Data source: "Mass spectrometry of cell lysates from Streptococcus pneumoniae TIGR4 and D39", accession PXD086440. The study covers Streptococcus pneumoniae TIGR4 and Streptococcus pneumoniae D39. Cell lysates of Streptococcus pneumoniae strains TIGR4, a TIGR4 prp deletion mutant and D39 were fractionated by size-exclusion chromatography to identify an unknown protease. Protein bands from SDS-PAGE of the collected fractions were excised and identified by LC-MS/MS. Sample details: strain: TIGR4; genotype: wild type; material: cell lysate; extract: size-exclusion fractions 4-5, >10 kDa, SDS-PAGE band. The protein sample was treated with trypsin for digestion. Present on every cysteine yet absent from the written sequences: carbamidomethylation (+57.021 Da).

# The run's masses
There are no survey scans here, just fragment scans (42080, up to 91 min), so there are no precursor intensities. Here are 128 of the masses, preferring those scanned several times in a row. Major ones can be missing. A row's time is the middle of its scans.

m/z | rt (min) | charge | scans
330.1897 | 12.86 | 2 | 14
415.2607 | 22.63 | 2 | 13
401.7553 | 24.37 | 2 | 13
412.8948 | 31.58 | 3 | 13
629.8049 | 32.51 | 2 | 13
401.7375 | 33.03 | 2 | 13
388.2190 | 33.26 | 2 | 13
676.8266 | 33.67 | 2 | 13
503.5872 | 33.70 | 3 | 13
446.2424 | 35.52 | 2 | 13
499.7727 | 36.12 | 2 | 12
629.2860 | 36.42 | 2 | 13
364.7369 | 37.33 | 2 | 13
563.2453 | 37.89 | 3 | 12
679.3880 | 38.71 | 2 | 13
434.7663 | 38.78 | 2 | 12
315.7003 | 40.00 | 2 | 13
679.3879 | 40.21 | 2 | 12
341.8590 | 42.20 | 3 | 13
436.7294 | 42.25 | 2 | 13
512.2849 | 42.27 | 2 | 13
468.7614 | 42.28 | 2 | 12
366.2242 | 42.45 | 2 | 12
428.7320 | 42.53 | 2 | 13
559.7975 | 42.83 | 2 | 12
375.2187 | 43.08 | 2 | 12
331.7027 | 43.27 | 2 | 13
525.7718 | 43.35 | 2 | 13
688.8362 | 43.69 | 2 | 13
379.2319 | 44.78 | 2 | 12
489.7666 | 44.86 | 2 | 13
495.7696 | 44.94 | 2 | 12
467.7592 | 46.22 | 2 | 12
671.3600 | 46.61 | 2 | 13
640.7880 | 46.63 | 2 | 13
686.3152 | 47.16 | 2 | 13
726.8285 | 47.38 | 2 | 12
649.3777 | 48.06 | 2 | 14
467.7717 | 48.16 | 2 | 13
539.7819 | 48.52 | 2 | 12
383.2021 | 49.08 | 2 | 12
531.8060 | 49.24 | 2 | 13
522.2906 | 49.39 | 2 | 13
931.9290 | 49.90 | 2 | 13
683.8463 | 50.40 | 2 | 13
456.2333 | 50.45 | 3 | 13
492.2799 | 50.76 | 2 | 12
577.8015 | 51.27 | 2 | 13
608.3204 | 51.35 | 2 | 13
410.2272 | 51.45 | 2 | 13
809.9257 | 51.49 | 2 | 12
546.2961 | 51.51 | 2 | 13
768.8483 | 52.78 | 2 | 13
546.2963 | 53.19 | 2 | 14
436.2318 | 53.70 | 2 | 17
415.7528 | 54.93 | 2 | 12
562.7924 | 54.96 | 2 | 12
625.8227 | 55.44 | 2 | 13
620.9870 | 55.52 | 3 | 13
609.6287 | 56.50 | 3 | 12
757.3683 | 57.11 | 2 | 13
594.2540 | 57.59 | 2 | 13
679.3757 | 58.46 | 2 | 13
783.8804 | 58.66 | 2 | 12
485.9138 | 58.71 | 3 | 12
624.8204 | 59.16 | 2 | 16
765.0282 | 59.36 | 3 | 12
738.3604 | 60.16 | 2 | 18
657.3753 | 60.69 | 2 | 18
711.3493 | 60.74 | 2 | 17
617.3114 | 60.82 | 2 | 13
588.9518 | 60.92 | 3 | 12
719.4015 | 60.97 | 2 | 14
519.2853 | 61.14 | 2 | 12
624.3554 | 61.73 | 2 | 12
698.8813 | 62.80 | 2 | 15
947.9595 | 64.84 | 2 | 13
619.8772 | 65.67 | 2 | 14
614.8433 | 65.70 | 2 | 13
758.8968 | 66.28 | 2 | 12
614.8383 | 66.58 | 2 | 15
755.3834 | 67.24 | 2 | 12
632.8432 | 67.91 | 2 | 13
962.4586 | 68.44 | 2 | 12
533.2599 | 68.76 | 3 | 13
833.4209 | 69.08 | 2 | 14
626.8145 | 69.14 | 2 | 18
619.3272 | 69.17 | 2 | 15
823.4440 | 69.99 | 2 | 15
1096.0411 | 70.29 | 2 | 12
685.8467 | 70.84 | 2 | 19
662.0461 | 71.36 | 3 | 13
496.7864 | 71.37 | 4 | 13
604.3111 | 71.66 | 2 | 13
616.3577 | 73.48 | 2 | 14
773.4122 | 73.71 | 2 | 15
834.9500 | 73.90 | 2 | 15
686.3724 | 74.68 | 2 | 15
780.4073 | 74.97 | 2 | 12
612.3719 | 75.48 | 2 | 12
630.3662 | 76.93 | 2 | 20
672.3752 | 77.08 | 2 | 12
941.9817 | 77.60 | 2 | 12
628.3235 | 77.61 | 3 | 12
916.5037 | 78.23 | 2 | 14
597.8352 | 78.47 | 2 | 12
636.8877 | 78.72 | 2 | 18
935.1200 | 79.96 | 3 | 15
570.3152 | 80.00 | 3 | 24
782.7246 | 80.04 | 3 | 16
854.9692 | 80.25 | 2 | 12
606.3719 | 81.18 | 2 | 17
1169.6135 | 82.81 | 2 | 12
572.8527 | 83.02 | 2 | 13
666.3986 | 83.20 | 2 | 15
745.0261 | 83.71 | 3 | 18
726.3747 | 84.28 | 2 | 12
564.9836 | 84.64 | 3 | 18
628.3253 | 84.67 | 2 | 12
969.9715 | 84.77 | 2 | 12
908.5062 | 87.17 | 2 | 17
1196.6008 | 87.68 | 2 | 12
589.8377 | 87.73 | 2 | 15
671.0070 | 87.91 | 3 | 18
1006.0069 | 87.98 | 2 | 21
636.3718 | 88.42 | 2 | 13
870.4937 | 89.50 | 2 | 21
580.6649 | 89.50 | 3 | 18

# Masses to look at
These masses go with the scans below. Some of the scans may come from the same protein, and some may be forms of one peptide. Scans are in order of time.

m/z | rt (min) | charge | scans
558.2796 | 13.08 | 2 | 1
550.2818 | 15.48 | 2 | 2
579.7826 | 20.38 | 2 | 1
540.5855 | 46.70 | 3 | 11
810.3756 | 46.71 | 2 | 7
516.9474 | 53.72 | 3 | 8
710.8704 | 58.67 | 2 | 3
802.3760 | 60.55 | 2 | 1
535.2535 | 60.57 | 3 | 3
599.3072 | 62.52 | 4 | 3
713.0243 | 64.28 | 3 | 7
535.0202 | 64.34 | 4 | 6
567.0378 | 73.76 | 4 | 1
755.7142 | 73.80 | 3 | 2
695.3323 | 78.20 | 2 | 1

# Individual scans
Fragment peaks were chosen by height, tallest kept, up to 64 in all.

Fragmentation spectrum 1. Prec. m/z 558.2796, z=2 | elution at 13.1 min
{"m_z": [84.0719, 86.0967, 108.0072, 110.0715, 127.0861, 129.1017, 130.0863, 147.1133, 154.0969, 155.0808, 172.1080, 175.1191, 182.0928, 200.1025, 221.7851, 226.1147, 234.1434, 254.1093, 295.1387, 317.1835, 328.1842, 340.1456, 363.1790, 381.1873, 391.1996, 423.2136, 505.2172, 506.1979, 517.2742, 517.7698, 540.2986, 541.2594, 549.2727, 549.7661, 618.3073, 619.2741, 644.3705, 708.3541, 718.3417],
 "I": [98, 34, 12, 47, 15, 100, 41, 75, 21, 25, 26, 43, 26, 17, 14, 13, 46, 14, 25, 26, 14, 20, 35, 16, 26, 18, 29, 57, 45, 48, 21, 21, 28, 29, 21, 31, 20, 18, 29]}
Top hit: QAAHDIVM[Oxidation]SK
Est. probability: 0.99
What each peak is:
- 147.1133: y1
- 234.1434: y2
- 381.1873: y3
- 708.3541: y6
- 423.2136: y7^2
- 200.1025: b2
- 129.1017: y1-H2O
- 130.0863: y1-NH3
- 317.1835: y3-CH4SO
- 182.0928: b2-H2O
- 254.1093: b3-NH3
- 505.2172: b5-H2O
- 506.1979: b5-NH3
- 618.3073: b6-H2O
- 619.2741: b6-NH3
- 718.3417: b7-NH3
- 172.1080: a2
- 549.2727: precursor-H2O^2
- 549.7661: precursor-NH3^2
- 328.1842: internal-DIV
- 86.0967: L/I immonium
- 110.0715: H immonium

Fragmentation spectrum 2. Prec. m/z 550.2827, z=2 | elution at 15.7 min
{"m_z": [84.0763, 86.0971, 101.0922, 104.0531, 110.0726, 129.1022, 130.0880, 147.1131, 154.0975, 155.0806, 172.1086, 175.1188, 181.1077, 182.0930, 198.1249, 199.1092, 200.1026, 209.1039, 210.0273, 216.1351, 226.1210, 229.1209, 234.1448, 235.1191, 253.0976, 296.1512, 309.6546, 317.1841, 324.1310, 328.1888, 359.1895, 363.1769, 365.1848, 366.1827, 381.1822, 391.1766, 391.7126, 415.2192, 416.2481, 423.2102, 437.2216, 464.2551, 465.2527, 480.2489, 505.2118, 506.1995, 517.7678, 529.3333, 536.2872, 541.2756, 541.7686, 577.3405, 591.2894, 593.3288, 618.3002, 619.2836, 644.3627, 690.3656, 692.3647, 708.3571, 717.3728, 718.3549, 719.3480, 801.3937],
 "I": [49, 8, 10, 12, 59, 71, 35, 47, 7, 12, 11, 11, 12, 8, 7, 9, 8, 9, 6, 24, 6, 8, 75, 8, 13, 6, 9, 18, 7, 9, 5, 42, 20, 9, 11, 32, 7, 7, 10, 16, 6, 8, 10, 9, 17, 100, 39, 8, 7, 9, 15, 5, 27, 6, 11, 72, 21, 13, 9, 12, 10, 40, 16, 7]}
Against scan 1, this peptide measures about 15.99 Da lighter. Shared peaks include that scan's b2, y1 and y2. Shifted by that mass, divided by the ion's charge: scan 1's y3 to 365.1848, y6 to 692.3647, y7^2 to 415.2192.
Top hit: QAAHDIVMSK
Est. probability: 0.99
What each peak is:
- 147.1131: y1
- 234.1448: y2
- 365.1848: y3
- 464.2551: y4
- 577.3405: y5
- 692.3647: y6
- 415.2192: y7^2
- 200.1026: b2
- 129.1022: y1-H2O
- 130.0880: y1-NH3
- 216.1351: y2-H2O
- 182.0930: b2-H2O
- 391.1766: b4-NH3
- 505.2118: b5-H2O
- 506.1995: b5-NH3
- 618.3002: b6-H2O
- 619.2836: b6-NH3
- 309.6546: b6-H2O^2
- 717.3728: b7-H2O
- 718.3549: b7-NH3
- 359.1895: b7-H2O^2
- 172.1086: a2
- 541.2756: precursor-H2O^2
- 541.7686: precursor-NH3^2
- 181.1077: internal-AH-CO
- 209.1039: internal-AH
- 324.1310: internal-AHD
- 328.1888: internal-DIV
- 86.0971: L/I immonium
- 104.0531: M immonium
- 110.0726: H immonium

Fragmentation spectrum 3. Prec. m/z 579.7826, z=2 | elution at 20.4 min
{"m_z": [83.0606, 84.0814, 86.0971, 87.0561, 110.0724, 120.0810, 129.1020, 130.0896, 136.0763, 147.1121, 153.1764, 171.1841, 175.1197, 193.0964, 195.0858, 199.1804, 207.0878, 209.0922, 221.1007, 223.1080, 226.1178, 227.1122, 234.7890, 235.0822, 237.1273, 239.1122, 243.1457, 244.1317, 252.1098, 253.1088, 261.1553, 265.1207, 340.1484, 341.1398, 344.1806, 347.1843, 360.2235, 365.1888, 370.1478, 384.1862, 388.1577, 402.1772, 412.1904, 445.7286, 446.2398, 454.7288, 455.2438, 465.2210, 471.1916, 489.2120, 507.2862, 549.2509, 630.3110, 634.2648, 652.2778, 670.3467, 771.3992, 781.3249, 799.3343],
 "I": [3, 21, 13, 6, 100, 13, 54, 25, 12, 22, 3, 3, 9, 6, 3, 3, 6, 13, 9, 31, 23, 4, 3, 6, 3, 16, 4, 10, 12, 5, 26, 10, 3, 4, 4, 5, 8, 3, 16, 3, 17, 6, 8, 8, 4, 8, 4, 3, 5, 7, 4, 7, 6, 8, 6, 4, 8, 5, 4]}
Top hit: SYHTYFVNK
Est. probability: 0.99
What each peak is:
- 147.1121: y1
- 261.1553: y2
- 360.2235: y3
- 507.2862: y4
- 670.3467: y5
- 771.3992: y6
- 454.7288: y7^2
- 388.1577: b3
- 489.2120: b4
- 652.2778: b5
- 799.3343: b6
- 129.1020: y1-H2O
- 243.1457: y2-H2O
- 244.1317: y2-NH3
- 445.7286: y7-H2O^2
- 370.1478: b3-H2O
- 471.1916: b4-H2O
- 634.2648: b5-H2O
- 781.3249: b6-H2O
- 223.1080: a2
- 221.1007: internal-HT-H2O
- 239.1122: internal-HT
- 402.1772: internal-YHT
- 84.0814: K-NH3 immonium
- 87.0561: N immonium
- 110.0724: H immonium
- 120.0810: F immonium
- 136.0763: Y immonium

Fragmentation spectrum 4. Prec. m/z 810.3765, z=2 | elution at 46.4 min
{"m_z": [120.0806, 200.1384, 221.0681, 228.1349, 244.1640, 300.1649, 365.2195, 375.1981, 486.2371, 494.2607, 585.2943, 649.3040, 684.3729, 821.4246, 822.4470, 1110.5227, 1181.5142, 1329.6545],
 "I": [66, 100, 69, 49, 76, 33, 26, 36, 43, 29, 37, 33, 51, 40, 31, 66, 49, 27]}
Top hit: NLFACEHVVNNM[Oxidation]R
Est. probability: 0.90
What each peak is:
- 649.3040: y5
- 228.1349: b2
- 375.1981: b3
- 200.1384: a2
- 120.0806: F immonium

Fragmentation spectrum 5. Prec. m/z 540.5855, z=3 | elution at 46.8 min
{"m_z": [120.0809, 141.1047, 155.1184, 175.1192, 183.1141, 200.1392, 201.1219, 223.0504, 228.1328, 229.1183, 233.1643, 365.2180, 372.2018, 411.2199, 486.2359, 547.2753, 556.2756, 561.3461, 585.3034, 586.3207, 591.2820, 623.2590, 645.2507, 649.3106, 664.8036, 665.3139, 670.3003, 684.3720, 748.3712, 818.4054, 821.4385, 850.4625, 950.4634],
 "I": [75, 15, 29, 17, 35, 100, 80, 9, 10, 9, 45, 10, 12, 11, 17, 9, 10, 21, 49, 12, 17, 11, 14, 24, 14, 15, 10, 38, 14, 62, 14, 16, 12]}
Top hit: NLFACEHVVNNM[Oxidation]R
Est. probability: 0.90
What each peak is:
- 175.1192: y1
- 649.3106: y5
- 748.3712: y6
- 228.1328: b2
- 372.2018: y3-CH4SO
- 821.4385: y7-CH4SO
- 200.1392: a2
- 120.0809: F immonium

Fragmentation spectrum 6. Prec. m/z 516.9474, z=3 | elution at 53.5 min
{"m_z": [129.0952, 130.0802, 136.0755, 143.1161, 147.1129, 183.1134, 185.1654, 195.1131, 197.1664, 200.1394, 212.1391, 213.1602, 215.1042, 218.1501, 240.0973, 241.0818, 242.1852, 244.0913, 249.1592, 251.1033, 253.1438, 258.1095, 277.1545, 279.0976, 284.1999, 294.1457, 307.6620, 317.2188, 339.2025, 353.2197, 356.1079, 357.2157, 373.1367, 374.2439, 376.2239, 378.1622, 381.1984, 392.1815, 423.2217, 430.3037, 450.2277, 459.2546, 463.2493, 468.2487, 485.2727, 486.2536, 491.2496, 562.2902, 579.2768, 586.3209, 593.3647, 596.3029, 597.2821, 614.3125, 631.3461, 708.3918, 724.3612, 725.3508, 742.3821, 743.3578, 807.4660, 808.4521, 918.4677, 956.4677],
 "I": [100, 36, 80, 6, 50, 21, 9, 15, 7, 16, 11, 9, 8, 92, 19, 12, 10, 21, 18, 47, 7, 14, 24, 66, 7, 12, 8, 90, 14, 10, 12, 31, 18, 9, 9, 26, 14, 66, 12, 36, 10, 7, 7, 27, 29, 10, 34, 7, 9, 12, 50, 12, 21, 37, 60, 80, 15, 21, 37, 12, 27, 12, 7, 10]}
Top hit: KLDQEQVDYIVAK
Est. probability: 0.99
What each peak is:
- 147.1129: y1
- 218.1501: y2
- 317.2188: y3
- 430.3037: y4
- 593.3647: y5
- 708.3918: y6
- 807.4660: y7
- 242.1852: b2
- 357.2157: b3
- 485.2727: b4
- 614.3125: b5
- 307.6620: b5^2
- 742.3821: b6
- 956.4677: b8
- 200.1394: y2-H2O
- 459.2546: y8-H2O^2
- 339.2025: b3-H2O
- 468.2487: b4-NH3
- 596.3029: b5-H2O
- 597.2821: b5-NH3
- 724.3612: b6-H2O
- 725.3508: b6-NH3
- 586.3209: a5
- 185.1654: internal-IV-CO
- 213.1602: internal-IV
- 215.1042: internal-VD
- 240.0973: internal-QE-H2O
- 244.0913: internal-DQ
- 249.1592: internal-YI-CO
- 251.1033: internal-DY-CO
- 258.1095: internal-QE
- 277.1545: internal-YI
- 279.0976: internal-DY
- 284.1999: internal-IVA
- 373.1367: internal-DQE
- 376.2239: internal-YIV
- 392.1815: internal-DYI
- 491.2496: internal-VDYI
- 136.0755: Y immonium

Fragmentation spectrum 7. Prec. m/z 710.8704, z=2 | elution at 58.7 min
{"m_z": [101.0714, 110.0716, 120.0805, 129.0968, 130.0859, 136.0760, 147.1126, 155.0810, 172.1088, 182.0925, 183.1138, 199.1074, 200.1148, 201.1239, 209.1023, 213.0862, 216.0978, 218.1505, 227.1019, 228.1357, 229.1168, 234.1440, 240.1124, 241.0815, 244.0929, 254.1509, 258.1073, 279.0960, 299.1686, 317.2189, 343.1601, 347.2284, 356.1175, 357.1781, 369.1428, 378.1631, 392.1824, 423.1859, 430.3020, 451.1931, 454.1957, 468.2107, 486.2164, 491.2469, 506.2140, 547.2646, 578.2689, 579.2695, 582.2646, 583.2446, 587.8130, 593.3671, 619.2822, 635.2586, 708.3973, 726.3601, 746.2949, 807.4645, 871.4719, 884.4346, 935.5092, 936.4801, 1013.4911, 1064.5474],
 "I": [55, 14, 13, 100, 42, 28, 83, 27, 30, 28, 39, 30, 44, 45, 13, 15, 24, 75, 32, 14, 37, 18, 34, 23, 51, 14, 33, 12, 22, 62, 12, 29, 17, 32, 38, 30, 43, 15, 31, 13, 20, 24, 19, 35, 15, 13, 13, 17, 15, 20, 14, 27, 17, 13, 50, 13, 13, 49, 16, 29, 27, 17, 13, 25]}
Against scan 6, the neutral mass is about 128.09 Da lighter. Recurring here: scan 6's y1, y2, y3, y4, y5, y6 and y7. Shifted by that mass: scan 6's b3 to 229.1168 (b2 here), b4 to 357.1781 (b3 here), b5 to 486.2164 (b4 here).
Top hit: LDQEQVDYIVAK
Est. probability: 0.99
What each peak is:
- 147.1126: y1
- 218.1505: y2
- 317.2189: y3
- 430.3020: y4
- 593.3671: y5
- 708.3973: y6
- 807.4645: y7
- 935.5092: y8
- 1064.5474: y9
- 229.1168: b2
- 357.1781: b3
- 486.2164: b4
- 130.0859: y1-NH3
- 587.8130: y10-H2O^2
- 468.2107: b4-H2O
- 201.1239: a2
- 343.1601: internal-QVD
- 378.1631: internal-VDY
- 392.1824: internal-DYI
- 491.2469: internal-VDYI
- 101.0714: Q immonium
- 136.0760: Y immonium

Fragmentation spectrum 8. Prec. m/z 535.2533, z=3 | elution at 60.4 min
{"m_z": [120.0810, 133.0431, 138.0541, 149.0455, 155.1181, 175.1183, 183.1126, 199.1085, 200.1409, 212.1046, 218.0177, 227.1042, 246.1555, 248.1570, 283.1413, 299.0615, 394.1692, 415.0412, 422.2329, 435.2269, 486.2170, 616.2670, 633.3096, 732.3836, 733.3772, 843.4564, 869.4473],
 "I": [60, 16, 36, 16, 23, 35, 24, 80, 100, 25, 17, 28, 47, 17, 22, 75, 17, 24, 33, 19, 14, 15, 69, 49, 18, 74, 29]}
Compared with scan 5, this peptide measures about 16.00 Da lighter. Shared peaks include that scan's y1. Shifted by that mass: that scan's y5 to 633.3096, y6 to 732.3836.
Top hit: NLFACEHVVNNMR
Est. probability: 0.90
What each peak is:
- 175.1183: y1
- 633.3096: y5
- 732.3836: y6
- 869.4473: y7
- 435.2269: y7^2
- 486.2170: b8^2
- 200.1409: a2
- 120.0810: F immonium
- 133.0431: C(cam) immonium

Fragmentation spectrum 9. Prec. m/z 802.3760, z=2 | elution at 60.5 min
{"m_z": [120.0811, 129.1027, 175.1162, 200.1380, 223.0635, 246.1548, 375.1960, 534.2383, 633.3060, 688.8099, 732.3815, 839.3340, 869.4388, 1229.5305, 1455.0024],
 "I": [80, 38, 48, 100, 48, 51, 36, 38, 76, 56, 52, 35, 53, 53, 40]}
Same neutral mass as scan 8, at another charge and at about the same time. Recurring here: scan 8's y1, y5, y6 and y7.
Top hit: NLFACEHVVNNMR
Est. probability: 0.99
What each peak is:
- 175.1162: y1
- 534.2383: y4
- 633.3060: y5
- 732.3815: y6
- 869.4388: y7
- 1229.5305: y10
- 688.8099: y11^2
- 375.1960: b3
- 200.1380: a2
- 120.0811: F immonium

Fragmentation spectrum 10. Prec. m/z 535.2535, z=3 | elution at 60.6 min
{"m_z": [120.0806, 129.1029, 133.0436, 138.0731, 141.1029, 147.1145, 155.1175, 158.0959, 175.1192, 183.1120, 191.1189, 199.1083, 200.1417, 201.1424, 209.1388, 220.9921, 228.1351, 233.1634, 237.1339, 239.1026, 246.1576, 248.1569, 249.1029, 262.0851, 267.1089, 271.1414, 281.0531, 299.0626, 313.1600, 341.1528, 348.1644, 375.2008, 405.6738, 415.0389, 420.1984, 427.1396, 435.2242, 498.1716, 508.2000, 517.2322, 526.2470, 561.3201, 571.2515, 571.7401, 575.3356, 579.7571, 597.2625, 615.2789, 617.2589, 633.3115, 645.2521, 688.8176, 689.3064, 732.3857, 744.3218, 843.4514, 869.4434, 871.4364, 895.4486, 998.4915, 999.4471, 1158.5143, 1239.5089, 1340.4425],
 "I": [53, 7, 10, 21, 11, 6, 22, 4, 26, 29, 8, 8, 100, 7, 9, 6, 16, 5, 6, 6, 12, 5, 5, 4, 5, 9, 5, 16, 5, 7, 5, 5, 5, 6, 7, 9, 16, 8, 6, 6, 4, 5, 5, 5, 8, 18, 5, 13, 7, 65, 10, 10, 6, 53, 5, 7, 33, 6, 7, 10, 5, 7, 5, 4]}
The same precursor as scan 8 and at about the same time. Recurring here: that scan's y1, y5, y6, y7 and y7^2.
Top hit: NLFACEHVVNNMR
Est. probability: 0.99
What each peak is:
- 175.1192: y1
- 420.1984: y3
- 633.3115: y5
- 732.3857: y6
- 869.4434: y7
- 435.2242: y7^2
- 998.4915: y8
- 1158.5143: y9
- 579.7571: y9^2
- 615.2789: y10^2
- 688.8176: y11^2
- 228.1351: b2
- 375.2008: b3
- 571.2515: y9-NH3^2
- 200.1417: a2
- 209.1388: internal-HV-CO
- 237.1339: internal-HV
- 267.1089: internal-EH
- 427.1396: internal-CEH
- 120.0806: F immonium
- 133.0436: C(cam) immonium

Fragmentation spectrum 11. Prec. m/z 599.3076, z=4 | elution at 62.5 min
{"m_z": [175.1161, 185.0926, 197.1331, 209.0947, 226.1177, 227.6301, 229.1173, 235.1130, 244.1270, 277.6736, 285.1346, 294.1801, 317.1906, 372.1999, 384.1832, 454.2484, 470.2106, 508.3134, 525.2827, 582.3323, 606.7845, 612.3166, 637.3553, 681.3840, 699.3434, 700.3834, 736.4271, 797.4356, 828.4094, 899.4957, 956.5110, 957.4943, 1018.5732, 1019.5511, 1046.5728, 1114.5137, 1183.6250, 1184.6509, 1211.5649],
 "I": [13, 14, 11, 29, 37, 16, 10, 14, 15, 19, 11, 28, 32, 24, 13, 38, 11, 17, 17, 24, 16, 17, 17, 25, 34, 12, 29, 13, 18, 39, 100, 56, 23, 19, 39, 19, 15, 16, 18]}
Top hit: TRNPIVFAFHPSAQESSAHAAR
Est. probability: 0.99
What each peak is:
- 175.1161: y1
- 317.1906: y3
- 454.2484: y4
- 227.6301: y4^2
- 525.2827: y5
- 612.3166: y6
- 699.3434: y7
- 1114.5137: y11
- 1211.5649: y12
- 372.1999: b3
- 582.3323: b5
- 899.4957: b8
- 1046.5728: b9
- 1183.6250: b10
- 470.2106: y9-NH3^2
- 1018.5732: a9
- 185.0926: internal-PS
- 285.1346: internal-FH
- 384.1832: internal-PSAQ

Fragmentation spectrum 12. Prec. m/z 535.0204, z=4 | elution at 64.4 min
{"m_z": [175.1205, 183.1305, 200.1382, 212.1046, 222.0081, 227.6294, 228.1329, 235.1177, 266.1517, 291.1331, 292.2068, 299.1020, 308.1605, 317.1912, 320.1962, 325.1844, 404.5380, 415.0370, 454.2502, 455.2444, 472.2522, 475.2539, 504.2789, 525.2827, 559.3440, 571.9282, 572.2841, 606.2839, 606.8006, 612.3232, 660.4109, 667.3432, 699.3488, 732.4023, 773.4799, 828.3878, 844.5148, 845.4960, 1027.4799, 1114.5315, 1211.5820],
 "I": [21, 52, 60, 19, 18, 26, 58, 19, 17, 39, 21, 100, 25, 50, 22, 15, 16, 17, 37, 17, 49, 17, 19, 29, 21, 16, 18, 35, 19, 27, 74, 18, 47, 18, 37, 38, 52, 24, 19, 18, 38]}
Relative to scan 11, this peptide measures about 257.15 Da lighter. Shared peaks include that scan's y3, y4, y4^2, y5, y6, y7, y11 and y12. Moved by the same mass: scan 11's b5 to 325.1844 (b3 here).
Top hit: NPIVFAFHPSAQESSAHAAR
Est. probability: 0.99
What each peak is:
- 175.1205: y1
- 317.1912: y3
- 454.2502: y4
- 227.6294: y4^2
- 525.2827: y5
- 612.3232: y6
- 699.3488: y7
- 828.3878: y8
- 1027.4799: y10
- 1114.5315: y11
- 1211.5820: y12
- 606.2839: y12^2
- 404.5380: y12^3
- 212.1046: b2
- 325.1844: b3
- 308.1605: b3-NH3

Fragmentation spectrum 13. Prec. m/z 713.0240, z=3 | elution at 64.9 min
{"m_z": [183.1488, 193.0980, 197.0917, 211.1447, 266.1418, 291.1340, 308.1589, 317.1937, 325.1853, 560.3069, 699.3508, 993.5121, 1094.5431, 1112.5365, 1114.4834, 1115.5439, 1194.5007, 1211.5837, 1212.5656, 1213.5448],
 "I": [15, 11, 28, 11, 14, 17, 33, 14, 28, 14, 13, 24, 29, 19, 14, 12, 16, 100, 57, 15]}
The same neutral mass as scan 12, in a different charge state and at about the same time. The peaks in common include that scan's b3, y3, y7 and y12.
Top hit: NPIVFAFHPSAQESSAHAAR
Est. probability: 0.60
What each peak is:
- 317.1937: y3
- 699.3508: y7
- 1211.5837: y12
- 325.1853: b3
- 308.1589: b3-NH3

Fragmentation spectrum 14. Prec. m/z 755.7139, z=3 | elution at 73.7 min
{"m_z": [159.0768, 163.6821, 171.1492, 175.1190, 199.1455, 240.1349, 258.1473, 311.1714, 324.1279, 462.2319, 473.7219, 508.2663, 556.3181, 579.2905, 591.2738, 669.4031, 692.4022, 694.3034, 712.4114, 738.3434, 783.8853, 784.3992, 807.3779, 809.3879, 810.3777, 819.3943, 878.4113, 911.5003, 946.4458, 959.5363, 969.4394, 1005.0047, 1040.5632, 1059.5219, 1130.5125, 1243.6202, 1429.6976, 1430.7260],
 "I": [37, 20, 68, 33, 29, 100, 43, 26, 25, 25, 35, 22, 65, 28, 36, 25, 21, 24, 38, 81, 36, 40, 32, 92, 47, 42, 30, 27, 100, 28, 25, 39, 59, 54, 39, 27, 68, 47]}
Top hit: ASVAALDAHGELALHAFEETGR
Est. probability: 0.99
What each peak is:
- 175.1190: y1
- 462.2319: y4
- 591.2738: y5
- 738.3434: y6
- 809.3879: y7
- 946.4458: y8
- 473.7219: y8^2
- 1059.5219: y9
- 1429.6976: y13
- 783.8853: y14^2
- 819.3943: y15^2
- 159.0768: b2
- 258.1473: b3
- 240.1349: b3-H2O
- 311.1714: b4-H2O
- 324.1279: internal-DAH

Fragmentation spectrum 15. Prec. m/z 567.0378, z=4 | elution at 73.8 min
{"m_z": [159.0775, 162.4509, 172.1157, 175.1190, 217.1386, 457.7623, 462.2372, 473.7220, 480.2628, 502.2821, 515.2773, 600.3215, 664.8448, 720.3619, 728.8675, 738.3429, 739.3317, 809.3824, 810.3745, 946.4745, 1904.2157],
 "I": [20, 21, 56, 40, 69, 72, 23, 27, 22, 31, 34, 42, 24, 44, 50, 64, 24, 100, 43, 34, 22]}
The same neutral mass as scan 14, in a different charge state and at about the same time. The peaks in common include scan 14's b2, y1, y4, y6, y7 and y8^2.
Top hit: ASVAALDAHGELALHAFEETGR
Est. probability: 0.90
What each peak is:
- 175.1190: y1
- 462.2372: y4
- 738.3429: y6
- 809.3824: y7
- 473.7220: y8^2
- 159.0775: b2

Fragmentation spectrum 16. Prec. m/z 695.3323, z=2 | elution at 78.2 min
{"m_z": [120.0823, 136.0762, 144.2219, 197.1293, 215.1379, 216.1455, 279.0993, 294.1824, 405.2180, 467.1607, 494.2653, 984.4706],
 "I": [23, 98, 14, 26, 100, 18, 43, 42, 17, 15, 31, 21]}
Top hit: EIYDEFVAEFK
Est. probability: 0.90
What each peak is:
- 294.1824: y2
- 494.2653: y4
- 984.4706: y8
- 405.2180: y3-H2O
- 215.1379: a2
- 279.0993: internal-YD
- 120.0823: F immonium
- 136.0762: Y immonium

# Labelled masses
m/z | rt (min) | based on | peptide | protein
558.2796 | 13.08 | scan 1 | QAAHDIVM[Oxidation]SK | adhE
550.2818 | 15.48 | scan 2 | QAAHDIVMSK | adhE
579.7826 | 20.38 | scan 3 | SYHTYFVNK | adhE
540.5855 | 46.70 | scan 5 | NLFACEHVVNNM[Oxidation]R | adhE
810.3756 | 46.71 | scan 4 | NLFACEHVVNNM[Oxidation]R | adhE
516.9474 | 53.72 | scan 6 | KLDQEQVDYIVAK | adhE (or a close relative)
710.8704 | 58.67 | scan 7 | LDQEQVDYIVAK | adhE (or a close relative)
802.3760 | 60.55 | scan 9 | NLFACEHVVNNMR | adhE
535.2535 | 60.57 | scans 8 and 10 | NLFACEHVVNNMR | adhE
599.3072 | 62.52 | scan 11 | TRNPIVFAFHPSAQESSAHAAR | adhE
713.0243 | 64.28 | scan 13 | NPIVFAFHPSAQESSAHAAR (uncertain) | adhE, if the peptide is right
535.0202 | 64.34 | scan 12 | NPIVFAFHPSAQESSAHAAR | adhE
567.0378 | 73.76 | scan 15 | ASVAALDAHGELALHAFEETGR | adhE
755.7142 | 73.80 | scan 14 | ASVAALDAHGELALHAFEETGR | adhE
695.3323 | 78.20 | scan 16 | EIYDEFVAEFK | adhE

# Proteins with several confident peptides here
- Scans 1, 2, 3, 4, 5, 6, 7, 8, 9, 10, 11, 12, 14, 15 and 16: 9 peptides of Aldehyde-alcohol dehydrogenase (adhE, A0A0H2ZM56). These scans cover residues 36-70, 80-92, 141-162, 240-249 and 268-287 of its 883 residues. 2 of the peptides could also come from a close relative. Scan 13 may belong here too.